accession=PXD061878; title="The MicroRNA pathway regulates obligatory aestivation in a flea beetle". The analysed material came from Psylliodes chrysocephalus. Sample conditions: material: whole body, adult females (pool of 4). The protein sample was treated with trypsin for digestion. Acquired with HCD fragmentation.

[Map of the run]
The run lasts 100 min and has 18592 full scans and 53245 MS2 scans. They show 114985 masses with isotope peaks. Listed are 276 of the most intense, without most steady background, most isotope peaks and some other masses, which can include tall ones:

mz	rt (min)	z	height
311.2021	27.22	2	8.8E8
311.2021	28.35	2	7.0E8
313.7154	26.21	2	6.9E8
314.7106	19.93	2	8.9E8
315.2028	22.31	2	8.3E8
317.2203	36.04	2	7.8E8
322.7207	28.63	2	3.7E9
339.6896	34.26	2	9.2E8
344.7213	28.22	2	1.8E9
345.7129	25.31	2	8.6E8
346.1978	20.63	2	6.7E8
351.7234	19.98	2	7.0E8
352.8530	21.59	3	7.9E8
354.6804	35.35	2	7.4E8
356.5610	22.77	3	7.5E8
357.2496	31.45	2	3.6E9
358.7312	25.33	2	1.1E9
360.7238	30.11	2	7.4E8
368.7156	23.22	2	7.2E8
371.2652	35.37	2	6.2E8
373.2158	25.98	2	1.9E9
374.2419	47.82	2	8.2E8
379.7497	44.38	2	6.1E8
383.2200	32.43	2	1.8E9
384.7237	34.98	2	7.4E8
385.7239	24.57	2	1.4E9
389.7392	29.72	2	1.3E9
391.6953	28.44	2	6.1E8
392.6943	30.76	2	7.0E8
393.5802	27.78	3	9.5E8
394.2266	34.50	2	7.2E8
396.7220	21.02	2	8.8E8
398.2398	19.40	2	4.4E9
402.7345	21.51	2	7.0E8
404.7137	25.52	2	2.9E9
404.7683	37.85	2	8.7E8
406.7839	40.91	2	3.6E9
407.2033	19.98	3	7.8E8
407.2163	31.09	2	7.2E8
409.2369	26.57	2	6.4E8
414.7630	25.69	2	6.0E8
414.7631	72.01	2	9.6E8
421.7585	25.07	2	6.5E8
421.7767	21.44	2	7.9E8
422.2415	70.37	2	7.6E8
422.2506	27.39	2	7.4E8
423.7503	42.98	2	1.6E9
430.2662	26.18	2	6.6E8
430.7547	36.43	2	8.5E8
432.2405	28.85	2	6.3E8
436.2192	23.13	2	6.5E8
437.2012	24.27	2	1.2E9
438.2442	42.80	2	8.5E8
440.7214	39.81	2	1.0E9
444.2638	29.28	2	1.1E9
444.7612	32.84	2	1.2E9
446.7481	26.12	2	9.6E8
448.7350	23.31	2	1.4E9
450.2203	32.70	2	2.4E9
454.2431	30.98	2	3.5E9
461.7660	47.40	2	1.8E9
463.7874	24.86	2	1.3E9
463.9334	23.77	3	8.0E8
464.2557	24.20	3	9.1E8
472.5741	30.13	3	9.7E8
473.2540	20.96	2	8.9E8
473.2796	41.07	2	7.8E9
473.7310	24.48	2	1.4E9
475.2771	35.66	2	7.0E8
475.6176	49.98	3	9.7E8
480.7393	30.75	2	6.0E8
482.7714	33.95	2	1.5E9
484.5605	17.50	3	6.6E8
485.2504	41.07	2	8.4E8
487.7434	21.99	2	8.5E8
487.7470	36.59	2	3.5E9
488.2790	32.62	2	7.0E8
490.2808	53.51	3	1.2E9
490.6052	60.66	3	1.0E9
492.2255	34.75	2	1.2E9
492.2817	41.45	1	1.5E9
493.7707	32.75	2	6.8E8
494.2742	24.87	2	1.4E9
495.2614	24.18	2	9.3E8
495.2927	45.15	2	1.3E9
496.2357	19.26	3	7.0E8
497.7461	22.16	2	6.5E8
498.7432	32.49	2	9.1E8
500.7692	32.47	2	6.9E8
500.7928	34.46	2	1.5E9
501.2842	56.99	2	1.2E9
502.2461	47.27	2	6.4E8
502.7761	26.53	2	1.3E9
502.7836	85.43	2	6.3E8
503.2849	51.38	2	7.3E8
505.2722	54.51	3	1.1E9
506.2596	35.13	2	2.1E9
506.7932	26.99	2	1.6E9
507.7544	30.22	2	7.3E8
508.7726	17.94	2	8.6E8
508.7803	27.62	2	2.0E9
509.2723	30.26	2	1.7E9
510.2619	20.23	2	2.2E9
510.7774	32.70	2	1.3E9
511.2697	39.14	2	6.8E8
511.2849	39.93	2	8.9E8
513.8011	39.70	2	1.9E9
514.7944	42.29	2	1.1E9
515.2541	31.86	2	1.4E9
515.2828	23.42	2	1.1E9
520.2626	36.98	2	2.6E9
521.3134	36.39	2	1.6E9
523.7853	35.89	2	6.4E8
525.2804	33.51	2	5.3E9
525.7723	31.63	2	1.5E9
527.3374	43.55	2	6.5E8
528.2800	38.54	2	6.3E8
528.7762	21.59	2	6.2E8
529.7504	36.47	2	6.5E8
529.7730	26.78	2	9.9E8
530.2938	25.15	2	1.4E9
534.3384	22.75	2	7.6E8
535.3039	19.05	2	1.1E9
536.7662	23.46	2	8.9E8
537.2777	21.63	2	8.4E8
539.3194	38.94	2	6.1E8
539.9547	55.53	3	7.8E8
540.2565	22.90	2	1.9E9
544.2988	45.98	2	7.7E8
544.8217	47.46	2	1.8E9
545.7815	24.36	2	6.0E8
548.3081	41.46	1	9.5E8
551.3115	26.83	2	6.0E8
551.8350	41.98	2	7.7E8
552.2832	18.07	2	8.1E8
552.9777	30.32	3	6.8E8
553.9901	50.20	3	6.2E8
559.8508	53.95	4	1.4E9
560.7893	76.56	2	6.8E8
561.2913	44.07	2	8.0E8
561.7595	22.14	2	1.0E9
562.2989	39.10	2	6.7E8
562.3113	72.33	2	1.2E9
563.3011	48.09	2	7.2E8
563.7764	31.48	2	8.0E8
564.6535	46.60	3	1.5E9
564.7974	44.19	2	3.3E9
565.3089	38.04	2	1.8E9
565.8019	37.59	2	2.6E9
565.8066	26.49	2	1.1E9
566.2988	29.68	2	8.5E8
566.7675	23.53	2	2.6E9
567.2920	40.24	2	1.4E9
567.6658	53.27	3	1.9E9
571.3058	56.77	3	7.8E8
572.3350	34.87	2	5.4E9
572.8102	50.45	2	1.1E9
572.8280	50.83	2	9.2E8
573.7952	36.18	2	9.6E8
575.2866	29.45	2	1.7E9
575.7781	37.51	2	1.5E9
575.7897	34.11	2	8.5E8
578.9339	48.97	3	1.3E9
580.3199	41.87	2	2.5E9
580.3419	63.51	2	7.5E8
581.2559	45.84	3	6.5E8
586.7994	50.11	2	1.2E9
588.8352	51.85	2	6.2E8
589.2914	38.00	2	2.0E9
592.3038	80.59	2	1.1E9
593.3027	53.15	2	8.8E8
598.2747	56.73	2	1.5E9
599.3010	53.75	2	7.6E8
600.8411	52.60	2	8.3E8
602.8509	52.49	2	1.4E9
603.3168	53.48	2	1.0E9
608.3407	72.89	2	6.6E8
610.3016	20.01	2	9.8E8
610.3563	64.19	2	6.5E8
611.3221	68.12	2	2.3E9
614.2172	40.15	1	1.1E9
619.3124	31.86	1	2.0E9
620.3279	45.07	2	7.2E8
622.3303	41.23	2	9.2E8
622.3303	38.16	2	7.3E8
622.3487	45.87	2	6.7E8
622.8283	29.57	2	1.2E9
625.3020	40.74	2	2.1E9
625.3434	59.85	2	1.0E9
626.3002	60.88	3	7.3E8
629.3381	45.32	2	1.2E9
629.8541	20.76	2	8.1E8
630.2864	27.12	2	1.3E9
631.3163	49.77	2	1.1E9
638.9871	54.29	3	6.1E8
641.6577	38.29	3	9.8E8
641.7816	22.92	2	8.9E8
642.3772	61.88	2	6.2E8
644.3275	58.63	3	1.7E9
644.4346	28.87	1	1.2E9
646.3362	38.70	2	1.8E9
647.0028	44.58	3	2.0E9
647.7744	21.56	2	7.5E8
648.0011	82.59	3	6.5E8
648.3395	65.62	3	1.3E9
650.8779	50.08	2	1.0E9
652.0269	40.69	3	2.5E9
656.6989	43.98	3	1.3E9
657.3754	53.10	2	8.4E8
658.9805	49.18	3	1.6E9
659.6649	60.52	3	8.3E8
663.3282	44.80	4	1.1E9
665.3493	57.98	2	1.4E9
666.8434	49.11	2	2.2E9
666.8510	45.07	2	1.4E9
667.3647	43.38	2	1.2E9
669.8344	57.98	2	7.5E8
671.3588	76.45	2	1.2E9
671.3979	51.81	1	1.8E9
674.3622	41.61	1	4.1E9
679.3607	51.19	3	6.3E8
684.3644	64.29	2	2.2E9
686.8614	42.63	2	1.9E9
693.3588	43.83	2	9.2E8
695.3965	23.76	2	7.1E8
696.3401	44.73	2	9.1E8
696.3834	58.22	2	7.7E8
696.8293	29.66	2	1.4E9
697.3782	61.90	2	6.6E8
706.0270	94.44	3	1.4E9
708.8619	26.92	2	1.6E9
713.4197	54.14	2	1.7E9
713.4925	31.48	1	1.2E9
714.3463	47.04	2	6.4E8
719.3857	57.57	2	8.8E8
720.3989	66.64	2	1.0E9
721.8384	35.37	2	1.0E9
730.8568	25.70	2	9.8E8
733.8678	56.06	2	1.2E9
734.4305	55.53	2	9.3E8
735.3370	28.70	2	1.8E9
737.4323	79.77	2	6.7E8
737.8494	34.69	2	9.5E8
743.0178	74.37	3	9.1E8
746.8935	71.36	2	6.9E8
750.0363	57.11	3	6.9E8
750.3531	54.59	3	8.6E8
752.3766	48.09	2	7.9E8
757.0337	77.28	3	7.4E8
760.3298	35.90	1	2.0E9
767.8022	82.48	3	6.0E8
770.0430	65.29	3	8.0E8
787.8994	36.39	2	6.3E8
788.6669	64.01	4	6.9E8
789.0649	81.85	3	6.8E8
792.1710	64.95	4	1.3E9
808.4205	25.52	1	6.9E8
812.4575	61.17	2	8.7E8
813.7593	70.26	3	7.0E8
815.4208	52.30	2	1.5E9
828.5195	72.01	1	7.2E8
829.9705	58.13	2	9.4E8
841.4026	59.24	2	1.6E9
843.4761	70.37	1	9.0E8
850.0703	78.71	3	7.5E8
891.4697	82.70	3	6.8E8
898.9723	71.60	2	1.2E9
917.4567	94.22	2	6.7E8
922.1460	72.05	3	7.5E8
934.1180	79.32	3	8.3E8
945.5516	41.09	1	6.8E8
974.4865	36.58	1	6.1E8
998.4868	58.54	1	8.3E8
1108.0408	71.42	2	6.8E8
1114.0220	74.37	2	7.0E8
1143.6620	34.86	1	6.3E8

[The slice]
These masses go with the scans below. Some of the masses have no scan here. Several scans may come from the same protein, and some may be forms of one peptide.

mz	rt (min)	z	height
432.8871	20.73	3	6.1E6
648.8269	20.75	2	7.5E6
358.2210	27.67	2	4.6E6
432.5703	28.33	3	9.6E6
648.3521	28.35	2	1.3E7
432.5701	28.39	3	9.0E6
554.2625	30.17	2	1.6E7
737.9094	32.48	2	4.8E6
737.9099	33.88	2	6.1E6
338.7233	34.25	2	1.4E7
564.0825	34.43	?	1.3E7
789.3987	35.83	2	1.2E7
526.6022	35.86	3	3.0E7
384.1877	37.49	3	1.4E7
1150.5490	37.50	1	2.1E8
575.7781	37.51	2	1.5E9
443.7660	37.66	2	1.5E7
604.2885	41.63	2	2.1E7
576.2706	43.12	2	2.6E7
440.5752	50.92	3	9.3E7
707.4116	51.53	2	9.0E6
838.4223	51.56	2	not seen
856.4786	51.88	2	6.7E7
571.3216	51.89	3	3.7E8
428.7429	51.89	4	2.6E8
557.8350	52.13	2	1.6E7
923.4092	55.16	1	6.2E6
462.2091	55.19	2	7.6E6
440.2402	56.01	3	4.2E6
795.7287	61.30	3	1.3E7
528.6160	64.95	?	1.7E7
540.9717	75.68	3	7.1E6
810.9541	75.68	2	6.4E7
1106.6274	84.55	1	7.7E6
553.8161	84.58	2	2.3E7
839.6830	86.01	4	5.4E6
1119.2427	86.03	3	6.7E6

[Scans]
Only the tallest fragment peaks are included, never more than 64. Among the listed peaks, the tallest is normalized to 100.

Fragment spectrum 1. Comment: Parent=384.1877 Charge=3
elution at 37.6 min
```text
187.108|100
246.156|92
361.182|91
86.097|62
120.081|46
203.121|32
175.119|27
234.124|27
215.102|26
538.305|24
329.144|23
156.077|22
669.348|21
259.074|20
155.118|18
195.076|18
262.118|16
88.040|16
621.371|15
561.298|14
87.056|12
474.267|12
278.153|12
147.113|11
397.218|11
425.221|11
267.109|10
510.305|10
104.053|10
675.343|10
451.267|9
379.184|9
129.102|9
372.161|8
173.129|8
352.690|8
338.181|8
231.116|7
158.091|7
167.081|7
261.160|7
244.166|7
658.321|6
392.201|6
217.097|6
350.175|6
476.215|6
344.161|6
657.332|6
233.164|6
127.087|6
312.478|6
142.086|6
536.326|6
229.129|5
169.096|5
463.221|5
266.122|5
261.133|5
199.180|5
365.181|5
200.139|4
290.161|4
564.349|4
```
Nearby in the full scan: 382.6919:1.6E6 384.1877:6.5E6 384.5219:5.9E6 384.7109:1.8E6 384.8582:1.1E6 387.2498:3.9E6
Annotated peaks: y1 = 175.119 | y2 = 246.156 | y3 = 361.182 | y4 = 474.267 | y5 = 561.298 | y6 = 675.343 | b2 = 215.102 | b3 = 329.144 | b4 = 476.215 | y1-NH3 = 158.091 | y2-NH3 = 229.129 | y6-H2O = 657.332 | y6-NH3 = 658.321 | a1 = 88.040 | a2 = 187.108 | int NF-CO = 234.124 | int NF = 262.118 | Imm-L/I = 86.097 | Imm-N = 87.056 | Imm-F = 120.081
Best candidate: DVNFNSLDAR [99%]

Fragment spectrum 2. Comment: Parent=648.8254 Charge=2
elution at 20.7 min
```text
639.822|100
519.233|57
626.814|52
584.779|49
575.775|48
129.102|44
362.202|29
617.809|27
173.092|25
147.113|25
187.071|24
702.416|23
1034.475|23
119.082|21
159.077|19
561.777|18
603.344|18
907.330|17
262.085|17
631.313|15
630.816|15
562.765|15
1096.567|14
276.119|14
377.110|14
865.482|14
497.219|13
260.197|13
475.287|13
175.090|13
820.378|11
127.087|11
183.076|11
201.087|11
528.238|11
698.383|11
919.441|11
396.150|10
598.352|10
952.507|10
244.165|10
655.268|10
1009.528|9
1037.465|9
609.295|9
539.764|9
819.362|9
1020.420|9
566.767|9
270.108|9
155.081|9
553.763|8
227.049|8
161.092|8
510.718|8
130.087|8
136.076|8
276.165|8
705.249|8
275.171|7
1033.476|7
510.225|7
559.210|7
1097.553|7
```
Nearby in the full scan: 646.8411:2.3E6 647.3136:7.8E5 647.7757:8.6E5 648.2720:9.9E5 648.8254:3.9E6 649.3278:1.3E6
Annotated peaks: y1 = 147.113 | y2 = 275.171 | y3 = 362.202 | y4 = 475.287 | y5 = 603.344 | y6 = 702.416 | y7 = 865.482 | y8 = 952.507 | y9 = 1009.528 | y10 = 1096.567 | b2 = 201.087 | y1-H2O = 129.102 | y1-NH3 = 130.087 | b2-H2O = 183.076 | b3-H2O = 270.108 | a2 = 173.092 | p-H2O++ = 639.822 | Imm-Y = 136.076
Best candidate: EASGSYVQISQK [99%]

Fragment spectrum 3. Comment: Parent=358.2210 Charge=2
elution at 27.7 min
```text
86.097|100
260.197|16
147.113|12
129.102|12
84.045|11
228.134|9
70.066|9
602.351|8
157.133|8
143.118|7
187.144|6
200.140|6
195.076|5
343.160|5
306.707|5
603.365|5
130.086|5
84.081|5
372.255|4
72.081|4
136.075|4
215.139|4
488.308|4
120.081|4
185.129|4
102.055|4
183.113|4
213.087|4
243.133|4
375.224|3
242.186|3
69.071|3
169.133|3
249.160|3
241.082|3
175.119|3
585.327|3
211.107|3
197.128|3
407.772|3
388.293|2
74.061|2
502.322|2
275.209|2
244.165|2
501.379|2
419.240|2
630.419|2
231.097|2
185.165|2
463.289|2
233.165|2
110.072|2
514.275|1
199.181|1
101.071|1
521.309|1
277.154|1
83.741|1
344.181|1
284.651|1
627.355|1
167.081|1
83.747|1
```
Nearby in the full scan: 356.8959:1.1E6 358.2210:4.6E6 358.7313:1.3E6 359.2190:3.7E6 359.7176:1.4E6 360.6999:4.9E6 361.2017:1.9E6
Annotated peaks: y1 = 147.113 | y2 = 260.197 | y4 = 488.308 | b3 = 228.134 | y1-H2O = 129.102 | y1-NH3 = 130.086 | y2-H2O = 242.186 | a2 = 143.118 | a3 = 200.140 | int EI-CO = 215.139 | int EI = 243.133 | Imm-V = 72.081 | Imm-E-H2O = 84.045 | Imm-K-NH3 = 84.081 | Imm-L/I = 86.097 | Imm-E = 102.055
Best candidate: AVGVEIK [55%]

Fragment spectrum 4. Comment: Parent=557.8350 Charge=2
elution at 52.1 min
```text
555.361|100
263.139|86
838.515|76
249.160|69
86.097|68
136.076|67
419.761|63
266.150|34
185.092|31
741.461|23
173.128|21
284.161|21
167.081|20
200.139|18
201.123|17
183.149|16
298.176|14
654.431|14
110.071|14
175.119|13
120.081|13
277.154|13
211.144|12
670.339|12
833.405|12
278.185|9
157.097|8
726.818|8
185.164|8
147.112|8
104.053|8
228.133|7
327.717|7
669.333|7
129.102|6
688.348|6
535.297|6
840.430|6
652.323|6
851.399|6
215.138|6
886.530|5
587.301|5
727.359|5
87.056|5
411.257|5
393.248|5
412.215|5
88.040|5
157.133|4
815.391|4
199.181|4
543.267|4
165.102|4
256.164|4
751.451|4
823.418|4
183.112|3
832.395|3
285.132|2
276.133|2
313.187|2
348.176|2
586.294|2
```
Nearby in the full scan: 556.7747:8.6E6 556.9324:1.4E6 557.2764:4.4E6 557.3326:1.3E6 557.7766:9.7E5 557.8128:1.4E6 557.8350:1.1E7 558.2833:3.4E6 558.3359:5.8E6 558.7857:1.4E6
Annotated peaks: y1 = 175.119 | y5 = 555.361 | y5++ = 278.185 | y6 = 654.431 | y6++ = 327.717 | y7 = 741.461 | y8 = 838.515 | y8++ = 419.761 | b2 = 277.154 | a2 = 249.160 | int PS-CO = 157.097 | int PS-H2O = 167.081 | int PL-CO = 183.149 | int PS = 185.092 | int PL = 211.144 | int PSV-H2O = 266.150 | int PSV = 284.161 | Imm-L/I = 86.097 | Imm-Y = 136.076
Best candidate: LYPSVPLIGR [85%]

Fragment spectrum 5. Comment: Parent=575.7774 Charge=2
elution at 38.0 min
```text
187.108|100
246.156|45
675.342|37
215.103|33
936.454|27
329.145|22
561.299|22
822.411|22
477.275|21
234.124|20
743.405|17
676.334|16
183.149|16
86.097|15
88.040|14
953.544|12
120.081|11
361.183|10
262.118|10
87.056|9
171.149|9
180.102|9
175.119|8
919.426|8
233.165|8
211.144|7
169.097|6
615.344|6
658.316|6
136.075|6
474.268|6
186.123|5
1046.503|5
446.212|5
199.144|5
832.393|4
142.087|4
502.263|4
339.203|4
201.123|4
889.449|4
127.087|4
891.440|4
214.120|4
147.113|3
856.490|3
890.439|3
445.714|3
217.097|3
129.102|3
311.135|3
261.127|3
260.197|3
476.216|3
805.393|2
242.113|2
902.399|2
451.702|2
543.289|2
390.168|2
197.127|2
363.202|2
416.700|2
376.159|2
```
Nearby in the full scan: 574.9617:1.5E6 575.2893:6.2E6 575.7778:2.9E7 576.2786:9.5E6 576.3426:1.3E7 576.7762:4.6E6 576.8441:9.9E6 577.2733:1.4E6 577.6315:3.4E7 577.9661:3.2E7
Same neutral mass as scan 1, at another charge and at about the same time. Recurring here: scan 1's b3, b4, y1, y2, y3, y4, y5 and y6.
Annotated peaks: y1 = 175.119 | y2 = 246.156 | y3 = 361.183 | y4 = 474.268 | y5 = 561.299 | y6 = 675.342 | y7 = 822.411 | y8 = 936.454 | b2 = 215.103 | b3 = 329.145 | b4 = 476.216 | y5-H2O = 543.289 | y6-NH3 = 658.316 | y8-NH3 = 919.426 | b3-H2O = 311.135 | a1 = 88.040 | a2 = 187.108 | int VN-CO = 186.123 | int SL = 201.123 | int VN = 214.120 | int NF-CO = 234.124 | int NF = 262.118 | int NFN = 376.159 | Imm-L/I = 86.097 | Imm-N = 87.056 | Imm-F = 120.081
Best candidate: DVNFNSLDAR [99%]

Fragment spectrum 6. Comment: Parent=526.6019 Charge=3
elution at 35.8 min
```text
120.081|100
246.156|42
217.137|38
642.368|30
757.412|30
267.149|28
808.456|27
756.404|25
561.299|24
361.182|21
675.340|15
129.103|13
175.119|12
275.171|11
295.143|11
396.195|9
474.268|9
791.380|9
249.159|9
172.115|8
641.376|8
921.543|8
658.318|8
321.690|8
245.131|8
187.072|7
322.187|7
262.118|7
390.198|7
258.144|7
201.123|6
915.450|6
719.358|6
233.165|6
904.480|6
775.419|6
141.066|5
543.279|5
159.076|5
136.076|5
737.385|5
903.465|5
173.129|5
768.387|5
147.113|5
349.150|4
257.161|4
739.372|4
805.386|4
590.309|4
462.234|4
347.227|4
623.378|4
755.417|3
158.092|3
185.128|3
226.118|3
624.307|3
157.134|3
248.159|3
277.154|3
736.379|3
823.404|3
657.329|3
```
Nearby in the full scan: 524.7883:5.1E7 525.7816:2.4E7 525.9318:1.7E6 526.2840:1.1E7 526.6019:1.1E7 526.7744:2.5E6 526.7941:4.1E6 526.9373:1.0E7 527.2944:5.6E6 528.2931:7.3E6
Against scan 1, the neutral mass is about 427.24 Da heavier. Recurring here: scan 1's y1, y2, y3, y4, y5 and y6. Moved by the same mass: scan 1's b4 to 903.465 (b8 here).
Annotated peaks: y1 = 175.119 | y2 = 246.156 | y3 = 361.182 | y4 = 474.268 | y5 = 561.299 | y6 = 675.340 | b2 = 187.072 | b5 = 543.279 | b8 = 903.465 | y1-NH3 = 158.092 | y6-H2O = 657.329 | y6-NH3 = 658.318 | y7-NH3 = 805.386 | a2 = 159.076 | int FNS = 349.150 | int FNSL = 462.234 | Imm-F = 120.081
Best candidate: ADIKDVNFNSLDAR [99%]
Looks chimeric with: MLGQYLVTK, 2+, precursor 526.79. Ions: y1 = 147.113 | b2 = 245.131 | y2 = 248.159 | y3 = 347.227 | y5 = 623.378 | y7 = 808.456 | y8 = 921.543

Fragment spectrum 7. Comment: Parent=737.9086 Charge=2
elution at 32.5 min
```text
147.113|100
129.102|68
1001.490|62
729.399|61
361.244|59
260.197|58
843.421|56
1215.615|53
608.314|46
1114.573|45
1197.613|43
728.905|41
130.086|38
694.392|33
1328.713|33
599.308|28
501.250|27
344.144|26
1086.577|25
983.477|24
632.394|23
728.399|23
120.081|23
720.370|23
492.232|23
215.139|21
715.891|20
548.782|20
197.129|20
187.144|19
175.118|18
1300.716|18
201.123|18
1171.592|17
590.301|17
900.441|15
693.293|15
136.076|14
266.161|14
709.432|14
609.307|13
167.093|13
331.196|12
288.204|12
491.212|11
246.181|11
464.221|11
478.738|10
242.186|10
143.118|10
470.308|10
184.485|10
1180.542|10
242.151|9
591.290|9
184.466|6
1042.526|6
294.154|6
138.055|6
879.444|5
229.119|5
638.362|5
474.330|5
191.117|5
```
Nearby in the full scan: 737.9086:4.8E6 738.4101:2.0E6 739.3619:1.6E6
Annotated peaks: y1 = 147.113 | y2 = 260.197 | y3 = 361.244 | y4 = 474.330 | y6 = 632.394 | b4 = 470.308 | b6 = 728.399 | b7 = 843.421 | b8 = 900.441 | b9 = 1001.490 | b9++ = 501.250 | b10 = 1114.573 | b11 = 1215.615 | b11++ = 608.314 | b12 = 1328.713 | y1-H2O = 129.102 | y1-NH3 = 130.086 | y2-H2O = 242.186 | y12-H2O = 1300.716 | b9-H2O = 983.477 | b10-H2O++ = 548.782 | b11-H2O = 1197.613 | b11-H2O++ = 599.308 | a10 = 1086.577 | p-H2O++ = 728.905 | p-NH3++ = 729.399 | int TI-CO = 187.144 | int TI-H2O = 197.129 | int VT = 201.123 | int TI = 215.139
Best candidate: RVTIEEDGTITIK [99%]

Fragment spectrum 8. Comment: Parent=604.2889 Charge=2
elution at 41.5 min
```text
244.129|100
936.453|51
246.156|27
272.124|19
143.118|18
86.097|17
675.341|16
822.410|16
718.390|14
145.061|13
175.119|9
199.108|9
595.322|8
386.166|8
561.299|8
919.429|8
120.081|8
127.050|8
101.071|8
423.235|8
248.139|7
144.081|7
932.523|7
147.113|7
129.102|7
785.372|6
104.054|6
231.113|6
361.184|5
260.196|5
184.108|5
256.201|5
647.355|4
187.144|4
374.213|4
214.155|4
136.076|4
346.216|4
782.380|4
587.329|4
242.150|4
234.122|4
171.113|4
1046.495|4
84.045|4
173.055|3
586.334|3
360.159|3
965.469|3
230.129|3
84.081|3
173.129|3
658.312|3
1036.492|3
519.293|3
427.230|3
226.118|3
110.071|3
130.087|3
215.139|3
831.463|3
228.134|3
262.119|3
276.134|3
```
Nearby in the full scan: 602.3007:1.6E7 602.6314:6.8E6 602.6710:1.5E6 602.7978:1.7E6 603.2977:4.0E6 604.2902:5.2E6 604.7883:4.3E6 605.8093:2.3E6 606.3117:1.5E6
Relative to scan 1, this peptide measures about 57.02 Da heavier. Recurring here: scan 1's y1, y2, y3, y5 and y6. Moved by the same mass: that scan's b2 to 272.124, b3 to 386.166.
Annotated peaks: y1 = 175.119 | y2 = 246.156 | y3 = 361.184 | y5 = 561.299 | y6 = 675.341 | y7 = 822.410 | y8 = 936.453 | b1 = 173.055 | b2 = 272.124 | b3 = 386.166 | y6-NH3 = 658.312 | y8-NH3 = 919.429 | a1 = 145.061 | a2 = 244.129 | int NF-CO = 234.122 | int NF = 262.119 | Imm-L/I = 86.097 | Imm-F = 120.081
Best candidate: [Carbamidomethyl]-DVNFNSLDAR [85%]

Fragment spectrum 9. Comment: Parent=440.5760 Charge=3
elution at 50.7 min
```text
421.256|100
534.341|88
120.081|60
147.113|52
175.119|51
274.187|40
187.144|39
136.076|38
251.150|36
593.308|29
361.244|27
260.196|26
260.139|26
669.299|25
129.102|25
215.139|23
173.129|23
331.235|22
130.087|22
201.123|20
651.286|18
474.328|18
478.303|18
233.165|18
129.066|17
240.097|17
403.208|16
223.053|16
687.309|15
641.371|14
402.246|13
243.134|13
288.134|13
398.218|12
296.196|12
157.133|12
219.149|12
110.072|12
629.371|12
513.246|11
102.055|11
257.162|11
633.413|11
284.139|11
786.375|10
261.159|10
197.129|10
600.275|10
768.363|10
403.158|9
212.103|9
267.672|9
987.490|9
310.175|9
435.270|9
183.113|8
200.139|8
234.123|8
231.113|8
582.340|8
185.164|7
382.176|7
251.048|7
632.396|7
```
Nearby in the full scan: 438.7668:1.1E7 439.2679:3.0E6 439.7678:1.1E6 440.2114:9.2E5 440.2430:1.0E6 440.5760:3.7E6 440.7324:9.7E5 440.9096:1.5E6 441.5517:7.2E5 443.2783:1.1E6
Annotated peaks: y1 = 147.113 | y2 = 260.196 | y3 = 361.244 | y4 = 474.328 | y6 = 632.396 | b2 = 201.123 | y1-H2O = 129.102 | y1-NH3 = 130.087 | y9-H2O = 987.490 | b2-H2O = 183.113 | b3-H2O = 296.196 | a2 = 173.129 | Imm-E = 102.055
Best candidate: VTIEEDGTITIK at M+1 [99%]

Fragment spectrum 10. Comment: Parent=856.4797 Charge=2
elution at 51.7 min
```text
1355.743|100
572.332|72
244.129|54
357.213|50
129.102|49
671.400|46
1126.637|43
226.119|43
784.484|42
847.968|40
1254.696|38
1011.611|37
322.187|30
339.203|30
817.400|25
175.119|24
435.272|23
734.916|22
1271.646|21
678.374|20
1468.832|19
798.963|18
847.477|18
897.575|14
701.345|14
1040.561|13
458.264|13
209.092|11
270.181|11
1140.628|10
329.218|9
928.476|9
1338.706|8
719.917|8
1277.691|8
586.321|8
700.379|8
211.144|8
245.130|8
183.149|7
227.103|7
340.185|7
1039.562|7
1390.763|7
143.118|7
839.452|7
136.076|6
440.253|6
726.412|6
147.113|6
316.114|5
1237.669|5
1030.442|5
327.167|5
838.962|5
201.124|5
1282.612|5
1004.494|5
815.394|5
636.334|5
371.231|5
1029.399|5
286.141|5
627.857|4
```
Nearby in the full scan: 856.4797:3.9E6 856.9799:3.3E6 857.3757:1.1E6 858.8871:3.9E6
Annotated peaks: y1 = 175.119 | y2 = 322.187 | y3 = 435.272 | y4 = 572.332 | y5 = 671.400 | y6 = 784.484 | y7 = 897.575 | y8 = 1011.611 | y9 = 1126.637 | y10 = 1254.696 | y10++ = 627.857 | y11 = 1355.743 | y11++ = 678.374 | y12 = 1468.832 | y12++ = 734.916 | y13++ = 798.963 | b2 = 244.129 | b3 = 357.213 | b4 = 458.264 | b5 = 586.321 | b6 = 701.345 | b7 = 815.394 | b8 = 928.476 | b10 = 1140.628 | b11 = 1277.691 | b12 = 1390.763 | y10-NH3 = 1237.669 | y11-NH3 = 1338.706 | y12-NH3++ = 726.412 | b2-H2O = 226.119 | b2-NH3 = 227.103 | b3-H2O = 339.203 | b3-NH3 = 340.185 | b4-H2O = 440.253 | a3 = 329.218 | p-H2O++ = 847.477 | p-NH3++ = 847.968
Best candidate: DKITQDNILVHIFR [99%]

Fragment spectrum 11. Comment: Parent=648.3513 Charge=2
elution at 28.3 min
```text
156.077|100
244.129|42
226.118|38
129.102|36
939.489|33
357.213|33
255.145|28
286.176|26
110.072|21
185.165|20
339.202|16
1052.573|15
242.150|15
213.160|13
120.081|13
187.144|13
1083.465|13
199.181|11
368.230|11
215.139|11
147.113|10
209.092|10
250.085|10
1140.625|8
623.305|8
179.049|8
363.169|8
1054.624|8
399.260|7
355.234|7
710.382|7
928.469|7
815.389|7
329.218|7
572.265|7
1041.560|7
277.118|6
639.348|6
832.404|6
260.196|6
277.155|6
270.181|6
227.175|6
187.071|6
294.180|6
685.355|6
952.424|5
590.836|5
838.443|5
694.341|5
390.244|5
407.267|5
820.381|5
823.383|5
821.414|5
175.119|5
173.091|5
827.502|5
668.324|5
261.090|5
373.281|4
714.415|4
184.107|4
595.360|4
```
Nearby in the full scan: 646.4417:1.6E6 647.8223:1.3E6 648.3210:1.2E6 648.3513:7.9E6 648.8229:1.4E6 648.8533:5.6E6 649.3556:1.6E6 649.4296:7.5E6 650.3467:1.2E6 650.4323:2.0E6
Compared with scan 10, the neutral mass is about 416.26 Da lighter. Shared peaks include scan 10's b2, b3, b7, b8 and b10. Shifted by that mass: scan 10's y4 to 156.077 (y1 here), y5 to 255.145 (y2 here), y6 to 368.230 (y3 here), y8 to 595.360 (y5 here), y9 to 710.382 (y6 here).
Annotated peaks: y1 = 156.077 | y2 = 255.145 | y3 = 368.230 | y5 = 595.360 | y6 = 710.382 | y7 = 838.443 | y8 = 939.489 | y9 = 1052.573 | y10++ = 590.836 | b2 = 244.129 | b3 = 357.213 | b7 = 815.389 | b8 = 928.469 | b9 = 1041.560 | b10 = 1140.625 | y7-NH3 = 821.414 | b2-H2O = 226.118 | b3-H2O = 339.202 | a3 = 329.218 | p-H2O++ = 639.348 | int LV-CO = 185.165 | int IT-CO = 187.144 | int IL-CO = 199.181 | int LV = 213.160 | int IT = 215.139 | int IL = 227.175 | Imm-H = 110.072
Best candidate: DKITQDNILVH [99%]

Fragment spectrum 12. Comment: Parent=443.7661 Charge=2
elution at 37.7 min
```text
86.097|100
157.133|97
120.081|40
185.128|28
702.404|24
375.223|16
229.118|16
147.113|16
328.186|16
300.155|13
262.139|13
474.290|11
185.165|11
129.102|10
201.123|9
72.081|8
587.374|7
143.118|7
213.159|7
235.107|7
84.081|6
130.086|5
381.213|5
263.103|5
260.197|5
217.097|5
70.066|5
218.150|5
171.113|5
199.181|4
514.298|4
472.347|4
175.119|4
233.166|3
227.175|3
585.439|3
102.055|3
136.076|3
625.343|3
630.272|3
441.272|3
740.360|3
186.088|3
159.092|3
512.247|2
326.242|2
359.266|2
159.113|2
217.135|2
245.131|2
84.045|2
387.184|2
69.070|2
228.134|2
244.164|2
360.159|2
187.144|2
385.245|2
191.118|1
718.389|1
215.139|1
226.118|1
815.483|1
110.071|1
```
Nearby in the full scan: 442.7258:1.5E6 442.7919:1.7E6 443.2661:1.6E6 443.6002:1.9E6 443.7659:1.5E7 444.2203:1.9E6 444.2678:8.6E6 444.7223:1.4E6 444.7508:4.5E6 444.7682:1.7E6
Annotated peaks: y1 = 147.113 | y2 = 262.139 | y3 = 375.223 | y4 = 474.290 | y5 = 587.374 | y6 = 702.404 | y7 = 815.483 | b2 = 185.128 | b3 = 300.155 | y1-H2O = 129.102 | y1-NH3 = 130.086 | a2 = 157.133 | int IV-CO = 185.165 | int LD-CO = 201.123 | int IV = 213.159 | int LD = 229.118 | int IVL = 326.242 | int DIV = 328.186 | int LDIV = 441.272 | Imm-V = 72.081 | Imm-K-NH3 = 84.081 | Imm-L/I = 86.097
Best candidate: ALDIVLDK [99%]

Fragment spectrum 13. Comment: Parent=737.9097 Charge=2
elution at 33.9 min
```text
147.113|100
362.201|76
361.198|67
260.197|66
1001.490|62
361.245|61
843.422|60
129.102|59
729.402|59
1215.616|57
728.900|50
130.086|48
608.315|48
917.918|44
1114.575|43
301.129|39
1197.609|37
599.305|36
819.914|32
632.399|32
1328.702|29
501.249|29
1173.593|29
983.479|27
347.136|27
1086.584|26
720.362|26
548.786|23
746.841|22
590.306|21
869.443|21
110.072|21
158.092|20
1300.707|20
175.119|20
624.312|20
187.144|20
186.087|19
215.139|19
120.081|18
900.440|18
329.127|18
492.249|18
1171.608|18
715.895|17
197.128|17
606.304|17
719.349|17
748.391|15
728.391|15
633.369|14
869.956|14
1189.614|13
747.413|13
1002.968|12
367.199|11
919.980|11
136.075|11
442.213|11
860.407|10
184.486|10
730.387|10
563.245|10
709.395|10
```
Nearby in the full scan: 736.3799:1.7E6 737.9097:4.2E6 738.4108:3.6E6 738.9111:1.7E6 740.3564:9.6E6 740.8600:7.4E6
Same precursor as scan 7. Recurring here: scan 7's b10, b11, b11++, b12, y1, y2, y3 and y6.
Annotated peaks: y1 = 147.113 | y2 = 260.197 | y3 = 361.245 | y6 = 632.399 | b6 = 728.391 | b7 = 843.422 | b8 = 900.440 | b9 = 1001.490 | b9++ = 501.249 | b10 = 1114.575 | b11 = 1215.616 | b11++ = 608.315 | b12 = 1328.702 | y1-H2O = 129.102 | y1-NH3 = 130.086 | y12-H2O = 1300.707 | b8-NH3++ = 442.213 | b9-H2O = 983.479 | b9-H2O++ = 492.249 | b10-H2O++ = 548.786 | b11-H2O = 1197.609 | b11-H2O++ = 599.305 | a10 = 1086.584 | p-H2O++ = 728.900 | p-NH3++ = 729.402 | int TI-CO = 187.144 | int TI-H2O = 197.128 | int TI = 215.139
Best candidate: RVTIEEDGTITIK [99%]

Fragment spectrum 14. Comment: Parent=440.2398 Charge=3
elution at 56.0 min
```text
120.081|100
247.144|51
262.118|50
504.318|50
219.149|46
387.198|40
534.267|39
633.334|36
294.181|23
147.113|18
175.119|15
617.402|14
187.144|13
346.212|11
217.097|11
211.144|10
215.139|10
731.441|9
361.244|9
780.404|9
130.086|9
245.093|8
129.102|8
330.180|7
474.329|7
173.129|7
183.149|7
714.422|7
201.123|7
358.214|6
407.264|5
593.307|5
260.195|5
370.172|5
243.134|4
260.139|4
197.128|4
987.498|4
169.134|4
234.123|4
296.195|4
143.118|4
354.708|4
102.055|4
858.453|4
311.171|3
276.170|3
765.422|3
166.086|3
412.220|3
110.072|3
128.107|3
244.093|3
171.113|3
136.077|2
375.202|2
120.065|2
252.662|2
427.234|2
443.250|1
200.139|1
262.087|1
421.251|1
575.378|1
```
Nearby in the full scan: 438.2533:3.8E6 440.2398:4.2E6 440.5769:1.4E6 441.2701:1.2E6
Relative to scan 7, this peptide measures about 156.11 Da lighter. The peaks in common include scan 7's y1, y2, y3 and y4.
Annotated peaks: y1 = 147.113 | y2 = 260.195 | y3 = 361.244 | y4 = 474.329 | y5 = 575.378 | b2 = 201.123 | b4 = 443.250 | y1-H2O = 129.102 | y1-NH3 = 130.086 | y8-H2O = 858.453 | y9-H2O = 987.498 | b3-H2O = 296.195 | a2 = 173.129 | Imm-E = 102.055
Best candidate: VTIEEDGTITIK [90%]

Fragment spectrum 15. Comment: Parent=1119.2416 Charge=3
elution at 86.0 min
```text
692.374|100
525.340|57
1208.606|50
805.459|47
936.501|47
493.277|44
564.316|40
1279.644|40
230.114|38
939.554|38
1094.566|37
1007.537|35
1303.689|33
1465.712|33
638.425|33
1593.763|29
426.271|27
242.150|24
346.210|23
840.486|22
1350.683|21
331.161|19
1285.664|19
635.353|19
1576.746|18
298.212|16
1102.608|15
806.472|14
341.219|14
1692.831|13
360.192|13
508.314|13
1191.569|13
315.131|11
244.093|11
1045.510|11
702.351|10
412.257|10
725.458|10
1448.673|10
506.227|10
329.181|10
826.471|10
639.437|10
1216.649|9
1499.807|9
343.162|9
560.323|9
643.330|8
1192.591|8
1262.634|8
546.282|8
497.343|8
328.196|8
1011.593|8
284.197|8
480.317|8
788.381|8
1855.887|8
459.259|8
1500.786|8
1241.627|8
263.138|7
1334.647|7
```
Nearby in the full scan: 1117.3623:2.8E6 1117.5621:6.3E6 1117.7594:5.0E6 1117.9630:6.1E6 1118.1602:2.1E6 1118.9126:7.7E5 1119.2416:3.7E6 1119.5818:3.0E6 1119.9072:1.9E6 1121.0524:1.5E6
Annotated peaks: y3 = 346.210 | y4 = 493.277 | y5 = 564.316 | y6 = 635.353 | y7 = 692.374 | y8 = 805.459 | y9 = 936.501 | y10 = 1007.537 | y11 = 1094.566 | y12 = 1208.606 | y13 = 1279.644 | y14 = 1350.683 | y15 = 1465.712 | y16 = 1593.763 | y17 = 1692.831 | y18 = 1855.887 | b3 = 298.212 | b4 = 426.271 | b5 = 525.340 | b6 = 638.425 | b7 = 725.458 | b8 = 840.486 | b9 = 939.554 | b10 = 1102.608 | b11 = 1216.649 | b12 = 1303.689 | b14 = 1499.807 | y3-H2O = 328.196 | y3-NH3 = 329.181 | y12-NH3 = 1191.569 | y13-NH3 = 1262.634 | y15-NH3 = 1448.673 | y16-NH3 = 1576.746 | y16-H2O++ = 788.381 | b5-NH3 = 508.314 | b12-H2O = 1285.664 | a5 = 497.343 | int LQ = 242.150 | int QD = 244.093 | int VY = 263.138 | int QDA = 315.131 | int LQV = 341.219 | int VQD = 343.162 | int PVY = 360.192 | int PVYV = 459.259 | int YVQD = 506.227 | int PVYVQD = 702.351
Best candidate: AILQVLSDVYNSPVYVQDAANSAMLGAAFQAK at M+1 [99%]

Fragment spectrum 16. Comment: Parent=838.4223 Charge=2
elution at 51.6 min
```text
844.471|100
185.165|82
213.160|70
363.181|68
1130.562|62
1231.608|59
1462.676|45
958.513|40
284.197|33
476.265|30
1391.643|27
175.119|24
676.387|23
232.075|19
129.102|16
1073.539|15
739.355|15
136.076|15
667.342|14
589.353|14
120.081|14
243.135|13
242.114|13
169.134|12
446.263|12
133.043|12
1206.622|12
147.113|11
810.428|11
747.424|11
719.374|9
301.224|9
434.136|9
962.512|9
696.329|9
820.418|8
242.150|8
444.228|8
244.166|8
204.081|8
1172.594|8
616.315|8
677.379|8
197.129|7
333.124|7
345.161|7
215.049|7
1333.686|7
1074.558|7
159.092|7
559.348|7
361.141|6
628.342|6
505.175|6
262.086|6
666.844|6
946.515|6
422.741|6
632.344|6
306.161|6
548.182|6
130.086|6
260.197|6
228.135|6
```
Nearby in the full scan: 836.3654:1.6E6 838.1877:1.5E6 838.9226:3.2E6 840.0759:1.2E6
Annotated peaks: y1 = 175.119 | y2 = 306.161 | y3 = 363.181 | y4 = 476.265 | y5 = 589.353 | y6 = 676.387 | y7 = 747.424 | y8 = 844.471 | y8++ = 422.741 | y9 = 958.513 | y10 = 1073.539 | y11 = 1130.562 | y12 = 1231.608 | y12++ = 616.315 | y13 = 1391.643 | y13++ = 696.329 | y14 = 1462.676 | b2 = 213.160 | b3 = 284.197 | b4 = 444.228 | a2 = 185.165 | int AC[Carbamidomethyl]-CO = 204.081 | int AC[Carbamidomethyl] = 232.075 | int C[Carbamidomethyl]T = 262.086 | int AC[Carbamidomethyl]T = 333.124 | int IAC[Carbamidomethyl] = 345.161 | int C[Carbamidomethyl]TGD = 434.136 | Imm-C(cam) = 133.043
Best candidate: VIAC[Carbamidomethyl]TGDNPASLIGMR at M+1 [99%]

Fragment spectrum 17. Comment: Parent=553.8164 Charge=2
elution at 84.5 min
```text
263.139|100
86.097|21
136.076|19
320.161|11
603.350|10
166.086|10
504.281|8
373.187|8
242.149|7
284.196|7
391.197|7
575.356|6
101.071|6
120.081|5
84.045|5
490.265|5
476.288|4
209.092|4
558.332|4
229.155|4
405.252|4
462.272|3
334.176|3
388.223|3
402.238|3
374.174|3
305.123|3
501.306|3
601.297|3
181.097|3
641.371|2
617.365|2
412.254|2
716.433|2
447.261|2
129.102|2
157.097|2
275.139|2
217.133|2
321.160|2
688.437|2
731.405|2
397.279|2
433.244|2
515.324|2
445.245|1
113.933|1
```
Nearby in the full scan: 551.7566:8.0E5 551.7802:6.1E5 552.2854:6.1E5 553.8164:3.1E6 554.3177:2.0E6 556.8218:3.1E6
Annotated peaks: y1 = 166.086 | y2 = 263.139 | y3 = 391.197 | y4 = 504.281 | y5 = 617.365 | b2 = 157.097 | b3 = 320.161 | b4 = 433.244 | b5 = 490.265 | b6 = 603.350 | b7 = 716.433 | y3-H2O = 373.187 | y3-NH3 = 374.174 | a2 = 129.102 | a4 = 405.252 | a5 = 462.272 | a6 = 575.356 | a7 = 688.437 | int IQ = 242.149 | int LGL = 284.196 | int GYL = 334.176 | int LGLI = 397.279 | int GLIQ = 412.254 | int YLGL = 447.261 | Imm-Q-NH3 = 84.045 | Imm-L/I = 86.097 | Imm-Q = 101.071 | Imm-F = 120.081 | Imm-Y = 136.076
Best candidate: VGYLGLIQPF [99%]

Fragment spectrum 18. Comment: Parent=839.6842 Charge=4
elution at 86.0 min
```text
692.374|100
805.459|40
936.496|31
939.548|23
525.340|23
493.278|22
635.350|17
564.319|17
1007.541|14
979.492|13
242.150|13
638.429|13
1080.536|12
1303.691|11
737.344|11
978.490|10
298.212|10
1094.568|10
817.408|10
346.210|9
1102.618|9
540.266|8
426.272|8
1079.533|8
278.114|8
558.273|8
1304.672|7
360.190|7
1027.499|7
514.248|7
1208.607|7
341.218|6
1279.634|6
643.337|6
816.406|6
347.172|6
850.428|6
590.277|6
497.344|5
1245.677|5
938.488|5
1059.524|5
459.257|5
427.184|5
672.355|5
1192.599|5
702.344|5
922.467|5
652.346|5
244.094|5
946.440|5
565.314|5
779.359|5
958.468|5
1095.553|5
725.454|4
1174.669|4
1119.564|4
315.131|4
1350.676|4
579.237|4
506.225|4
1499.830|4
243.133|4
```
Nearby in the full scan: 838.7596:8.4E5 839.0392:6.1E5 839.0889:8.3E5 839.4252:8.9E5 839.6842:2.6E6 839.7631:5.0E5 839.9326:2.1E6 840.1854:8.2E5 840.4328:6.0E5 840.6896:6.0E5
Annotated peaks: y3 = 346.210 | y4 = 493.278 | y5 = 564.319 | y6 = 635.350 | y7 = 692.374 | y8 = 805.459 | y9 = 936.496 | y10 = 1007.541 | y11 = 1094.568 | y12 = 1208.607 | y13 = 1279.634 | y14 = 1350.676 | b3 = 298.212 | b4 = 426.272 | b5 = 525.340 | b6 = 638.429 | b7 = 725.454 | b9 = 939.548 | b10 = 1102.618 | b12 = 1303.691 | b14 = 1499.830 | a5 = 497.344 | int LQ = 242.150 | int QD = 244.094 | int YN = 278.114 | int QDA = 315.131 | int LQV = 341.218 | int AFQ = 347.172 | int PVY = 360.190 | int YVQD = 506.225 | int PVYVQD = 702.344
Best candidate: AILQVLSDVYNSPVYVQDAANSAMLGAAFQAK at M+1 [98%]

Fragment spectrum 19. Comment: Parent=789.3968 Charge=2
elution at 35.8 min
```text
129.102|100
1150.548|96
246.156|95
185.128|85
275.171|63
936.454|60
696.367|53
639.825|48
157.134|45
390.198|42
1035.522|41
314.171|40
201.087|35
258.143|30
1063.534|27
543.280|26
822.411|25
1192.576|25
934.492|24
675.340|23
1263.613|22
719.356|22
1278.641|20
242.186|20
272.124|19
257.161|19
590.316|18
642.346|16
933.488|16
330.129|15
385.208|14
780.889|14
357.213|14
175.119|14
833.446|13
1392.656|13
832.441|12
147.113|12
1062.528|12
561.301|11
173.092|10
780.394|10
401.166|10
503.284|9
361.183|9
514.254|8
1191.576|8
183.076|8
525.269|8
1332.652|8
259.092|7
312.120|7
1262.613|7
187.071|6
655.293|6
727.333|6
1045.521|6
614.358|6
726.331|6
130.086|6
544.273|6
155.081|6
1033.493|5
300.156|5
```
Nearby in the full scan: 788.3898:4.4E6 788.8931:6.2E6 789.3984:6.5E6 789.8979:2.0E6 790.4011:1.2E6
The same neutral mass as scan 6, in a different charge state and at about the same time. Recurring here: scan 6's b2, b5, y1, y2, y3, y5 and y6.
Annotated peaks: y1 = 175.119 | y2 = 246.156 | y3 = 361.183 | y5 = 561.301 | y6 = 675.340 | y7 = 822.411 | y8 = 936.454 | y9 = 1035.522 | y10 = 1150.548 | y11 = 1278.641 | y11++ = 639.825 | y12++ = 696.367 | b2 = 187.071 | b3 = 300.156 | b5 = 543.280 | b6 = 642.346 | b12 = 1332.652 | y5-NH3 = 544.273 | b5-H2O = 525.269 | p-H2O++ = 780.394 | p-NH3++ = 780.889 | int IK = 242.186 | int DIK = 357.213
Best candidate: ADIKDVNFNSLDAR [99%]

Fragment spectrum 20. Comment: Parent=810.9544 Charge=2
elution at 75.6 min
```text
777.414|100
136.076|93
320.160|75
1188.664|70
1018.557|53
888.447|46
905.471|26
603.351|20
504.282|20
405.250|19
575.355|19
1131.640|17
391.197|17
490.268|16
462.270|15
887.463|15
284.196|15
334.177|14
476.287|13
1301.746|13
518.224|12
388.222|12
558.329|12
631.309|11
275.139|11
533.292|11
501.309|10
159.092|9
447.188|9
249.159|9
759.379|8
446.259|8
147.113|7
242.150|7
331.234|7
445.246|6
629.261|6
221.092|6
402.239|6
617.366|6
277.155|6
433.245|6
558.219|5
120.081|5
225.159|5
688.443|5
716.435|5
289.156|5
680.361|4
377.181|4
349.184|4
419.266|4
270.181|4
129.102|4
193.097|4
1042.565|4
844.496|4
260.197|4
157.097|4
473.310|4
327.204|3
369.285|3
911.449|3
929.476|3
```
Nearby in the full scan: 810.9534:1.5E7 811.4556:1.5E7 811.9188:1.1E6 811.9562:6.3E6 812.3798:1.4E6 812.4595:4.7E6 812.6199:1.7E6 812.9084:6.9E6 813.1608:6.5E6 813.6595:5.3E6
Compared with scan 17, this peptide measures about 514.28 Da heavier. Shared peaks include scan 17's b2, b3, b4, b5, b6 and b7. Shifted by that mass: scan 17's y1 to 680.361 (y6 here), y2 to 777.414 (y7 here), y3 to 905.471 (y8 here), y4 to 1018.557 (y9 here), y5 to 1131.640 (y10 here).
Annotated peaks: y1 = 147.113 | y2 = 260.197 | y3 = 331.234 | y4 = 446.259 | y5 = 533.292 | y6 = 680.361 | y7 = 777.414 | y8 = 905.471 | y9 = 1018.557 | y10 = 1131.640 | y11 = 1188.664 | y12 = 1301.746 | b2 = 157.097 | b3 = 320.160 | b4 = 433.245 | b5 = 490.268 | b6 = 603.351 | b7 = 716.435 | b8 = 844.496 | y8-H2O = 887.463 | y8-NH3 = 888.447 | a2 = 129.102 | a4 = 405.250 | a5 = 462.270 | a6 = 575.355 | a7 = 688.443 | int GY-CO = 193.097 | int GY = 221.092 | int IQ = 242.150 | int YL-CO = 249.159 | int YL = 277.155 | int LGL = 284.196 | int GYL = 334.177 | int GYLG = 391.197 | int PFSD = 447.188 | int PFSDA = 518.224 | int PFSDAI = 631.309 | Imm-F = 120.081 | Imm-Y = 136.076
Best candidate: VGYLGLIQPFSDAIK [99%]

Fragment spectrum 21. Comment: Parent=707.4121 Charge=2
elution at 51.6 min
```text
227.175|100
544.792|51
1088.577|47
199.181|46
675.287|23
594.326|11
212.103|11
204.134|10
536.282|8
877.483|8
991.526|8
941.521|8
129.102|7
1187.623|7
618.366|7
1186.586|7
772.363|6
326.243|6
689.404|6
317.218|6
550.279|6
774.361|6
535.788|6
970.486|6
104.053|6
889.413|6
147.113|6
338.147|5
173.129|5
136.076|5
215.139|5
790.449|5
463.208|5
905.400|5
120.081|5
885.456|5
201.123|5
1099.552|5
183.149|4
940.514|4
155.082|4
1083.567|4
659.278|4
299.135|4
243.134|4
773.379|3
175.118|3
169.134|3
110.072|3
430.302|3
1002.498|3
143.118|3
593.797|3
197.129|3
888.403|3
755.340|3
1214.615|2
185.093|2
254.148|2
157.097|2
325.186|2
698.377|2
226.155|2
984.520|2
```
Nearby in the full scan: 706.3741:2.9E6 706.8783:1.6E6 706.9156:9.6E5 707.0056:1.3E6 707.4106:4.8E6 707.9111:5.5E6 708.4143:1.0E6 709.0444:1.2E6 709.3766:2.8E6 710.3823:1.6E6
Annotated peaks: y1 = 147.113 | y2 = 204.134 | y3 = 317.218 | y4 = 430.302 | y6 = 618.366 | y7 = 689.404 | y8 = 790.449 | y9 = 877.483 | y10 = 991.526 | y11 = 1088.577 | y11++ = 544.792 | y12++ = 594.326 | b2 = 227.175 | b3 = 326.243 | b10 = 984.520 | y1-H2O = 129.102 | y11-H2O++ = 535.788 | y11-NH3++ = 536.282 | a2 = 199.181 | int VP-CO = 169.134 | int VP = 197.129 | int PN = 212.103 | int PNS = 299.135 | Imm-M = 104.053
Best candidate: ILVPNSTAGMIIGK [99%]

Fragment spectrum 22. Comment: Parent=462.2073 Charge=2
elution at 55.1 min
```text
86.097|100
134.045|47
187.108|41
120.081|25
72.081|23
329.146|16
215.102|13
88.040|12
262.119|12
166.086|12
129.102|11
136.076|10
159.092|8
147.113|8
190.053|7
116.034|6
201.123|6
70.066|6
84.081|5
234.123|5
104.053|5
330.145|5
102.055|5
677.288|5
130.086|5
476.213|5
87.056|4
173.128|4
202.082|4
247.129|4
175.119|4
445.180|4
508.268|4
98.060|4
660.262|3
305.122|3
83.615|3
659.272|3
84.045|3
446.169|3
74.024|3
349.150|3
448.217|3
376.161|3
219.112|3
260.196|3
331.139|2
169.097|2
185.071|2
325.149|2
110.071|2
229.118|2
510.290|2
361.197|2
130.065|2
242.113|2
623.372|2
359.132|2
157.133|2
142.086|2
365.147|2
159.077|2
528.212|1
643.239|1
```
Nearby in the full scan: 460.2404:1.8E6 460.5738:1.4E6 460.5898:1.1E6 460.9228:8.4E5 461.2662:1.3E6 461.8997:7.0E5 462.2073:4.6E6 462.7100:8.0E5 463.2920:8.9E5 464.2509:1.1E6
Relative to scan 5, this peptide measures about 227.14 Da lighter. Shared peaks include that scan's b2, b3 and b4. Shifted by that mass: scan 5's y3 to 134.045 (y1 here), y4 to 247.129 (y2 here).
Annotated peaks: y1 = 134.045 | y2 = 247.129 | b2 = 215.102 | b3 = 329.146 | b4 = 476.213 | b6 = 677.288 | y1-H2O = 116.034 | y2-H2O = 229.118 | b6-H2O = 659.272 | b6-NH3 = 660.262 | a1 = 88.040 | a2 = 187.108 | a4 = 448.217 | int SL-CO = 173.128 | int SL = 201.123 | int NS = 202.082 | int NF-CO = 234.123 | int NF = 262.119 | int FNS-H2O = 331.139 | int FNS = 349.150 | int NFN = 376.161 | Imm-V = 72.081 | Imm-L/I = 86.097 | Imm-N = 87.056 | Imm-F = 120.081
Best candidate: DVNFNSLD [95%]

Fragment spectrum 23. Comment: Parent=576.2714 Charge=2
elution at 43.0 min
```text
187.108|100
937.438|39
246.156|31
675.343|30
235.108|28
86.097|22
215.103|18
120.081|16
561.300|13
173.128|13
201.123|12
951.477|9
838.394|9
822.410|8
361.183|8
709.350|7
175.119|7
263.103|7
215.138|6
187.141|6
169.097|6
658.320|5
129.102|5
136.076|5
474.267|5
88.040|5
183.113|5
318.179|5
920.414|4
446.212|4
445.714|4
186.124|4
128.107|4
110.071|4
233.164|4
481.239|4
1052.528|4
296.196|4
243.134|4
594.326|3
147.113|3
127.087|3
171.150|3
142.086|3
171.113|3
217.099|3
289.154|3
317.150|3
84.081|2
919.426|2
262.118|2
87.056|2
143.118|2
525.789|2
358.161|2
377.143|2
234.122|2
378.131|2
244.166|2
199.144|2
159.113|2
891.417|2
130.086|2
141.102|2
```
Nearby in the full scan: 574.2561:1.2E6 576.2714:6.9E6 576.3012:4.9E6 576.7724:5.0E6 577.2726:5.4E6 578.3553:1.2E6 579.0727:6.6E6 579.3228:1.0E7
Compared with scan 1, this peptide measures about 0.99 Da heavier. Shared peaks include that scan's b2, y1, y2, y3, y4, y5 and y6.
Annotated peaks: y1 = 175.119 | y2 = 246.156 | y3 = 361.183 | y4 = 474.267 | y5 = 561.300 | y6 = 675.343 | y7 = 822.410 | y8 = 937.438 | b2 = 215.103 | y6-NH3 = 658.320 | y8-H2O = 919.426 | y8-NH3 = 920.414 | a1 = 88.040 | a2 = 187.108 | int SL-CO = 173.128 | int SL-H2O = 183.113 | int SL = 201.123 | int FN-CO = 234.122 | int N[Deamidated]F-CO = 235.108 | int FN = 262.118 | int N[Deamidated]F = 263.103 | int N[Deamidated]FN = 377.143 | Imm-L/I = 86.097 | Imm-N = 87.056 | Imm-F = 120.081
Best candidate: DVN[Deamidated]FNSLDAR [99%]

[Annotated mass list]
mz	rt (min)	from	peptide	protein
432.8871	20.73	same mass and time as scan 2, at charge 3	EASGSYVQISQK	K Homology domain-containing protein (A0A9P0D5A4)
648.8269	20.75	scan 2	EASGSYVQISQK	K Homology domain-containing protein (A0A9P0D5A4)
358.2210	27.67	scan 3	AVGVEIK (uncertain)	-
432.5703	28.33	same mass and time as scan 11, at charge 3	DKITQDNILVH	Uncharacterized protein (A0A9P0CI49)
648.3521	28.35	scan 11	DKITQDNILVH	Uncharacterized protein (A0A9P0CI49)
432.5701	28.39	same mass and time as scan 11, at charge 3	DKITQDNILVH	Uncharacterized protein (A0A9P0CI49)
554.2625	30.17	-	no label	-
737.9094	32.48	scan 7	RVTIEEDGTITIK	Uncharacterized protein (A0A9P0CI49)
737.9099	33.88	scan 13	RVTIEEDGTITIK	Uncharacterized protein (A0A9P0CI49)
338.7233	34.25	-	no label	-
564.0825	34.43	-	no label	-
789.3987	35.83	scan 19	ADIKDVNFNSLDAR	Uncharacterized protein (A0A9P0CI49)
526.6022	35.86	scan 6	ADIKDVNFNSLDAR	Uncharacterized protein (A0A9P0CI49)
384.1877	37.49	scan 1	DVNFNSLDAR	Uncharacterized protein (A0A9P0CI49)
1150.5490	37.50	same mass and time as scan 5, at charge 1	DVNFNSLDAR	Uncharacterized protein (A0A9P0CI49)
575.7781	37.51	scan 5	DVNFNSLDAR	Uncharacterized protein (A0A9P0CI49)
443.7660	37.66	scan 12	ALDIVLDK	Xylulose kinase (A0A9P0CWN6)
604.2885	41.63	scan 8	[Carbamidomethyl]-DVNFNSLDAR	Uncharacterized protein (A0A9P0CI49)
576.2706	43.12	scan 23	DVN[Deamidated]FNSLDAR	Uncharacterized protein (A0A9P0CI49)
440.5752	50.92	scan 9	VTIEEDGTITIK at M+1	Uncharacterized protein (A0A9P0CI49)
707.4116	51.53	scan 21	ILVPNSTAGMIIGK	K Homology domain-containing protein (A0A9P0D5A4)
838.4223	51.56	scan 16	VIAC[Carbamidomethyl]TGDNPASLIGMR at M+1	Xylulose kinase (A0A9P0CWN6)
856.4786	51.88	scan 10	DKITQDNILVHIFR	Uncharacterized protein (A0A9P0CI49)
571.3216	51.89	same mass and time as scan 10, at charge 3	DKITQDNILVHIFR	Uncharacterized protein (A0A9P0CI49)
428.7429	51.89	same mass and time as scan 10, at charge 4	DKITQDNILVHIFR	Uncharacterized protein (A0A9P0CI49)
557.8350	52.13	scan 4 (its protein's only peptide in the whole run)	LYPSVPLIGR	a variant or close relative of Cytochrome P450 (A0A9P0CHQ0) (rests on one peptide)
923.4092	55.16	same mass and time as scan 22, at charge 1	DVNFNSLD	Uncharacterized protein (A0A9P0CI49)
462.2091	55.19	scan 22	DVNFNSLD	Uncharacterized protein (A0A9P0CI49)
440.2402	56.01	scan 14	VTIEEDGTITIK	Uncharacterized protein (A0A9P0CI49)
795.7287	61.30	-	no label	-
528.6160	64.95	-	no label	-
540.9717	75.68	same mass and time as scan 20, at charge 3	VGYLGLIQPFSDAIK	nad1
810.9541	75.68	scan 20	VGYLGLIQPFSDAIK	nad1
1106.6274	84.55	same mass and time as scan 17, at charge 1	VGYLGLIQPF	nad1
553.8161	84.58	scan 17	VGYLGLIQPF	nad1
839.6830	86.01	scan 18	AILQVLSDVYNSPVYVQDAANSAMLGAAFQAK at M+1	Xylulose kinase (A0A9P0CWN6)
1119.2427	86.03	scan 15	AILQVLSDVYNSPVYVQDAANSAMLGAAFQAK at M+1	Xylulose kinase (A0A9P0CWN6)

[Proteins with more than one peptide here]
- Scans 1, 5, 6, 7, 8, 9, 10, 11, 13, 14, 19, 22 and 23: 7 peptides of Uncharacterized protein (PSYICH_LOCUS2143, A0A9P0CI49). These scans cover residues 23-35, 74-87 and 95-108 of its 372 residues.
- Scans 2 and 21: 2 peptides of K Homology domain-containing protein (PSYICH_LOCUS11278, A0A9P0D5A4). These scans cover residues 153-166 and 176-187 of its 537 residues.
- Scans 12, 15, 16 and 18: 3 peptides of Xylulose kinase (PSYICH_LOCUS7459, A0A9P0CWN6). These scans cover residues 76-83, 279-294 and 452-483 of its 534 residues.
- Scans 17 and 20: 2 peptides of NADH-ubiquinone oxidoreductase chain 1 (nad1, A0A3G1GS68). These scans cover residues 37-51 of its 306 residues.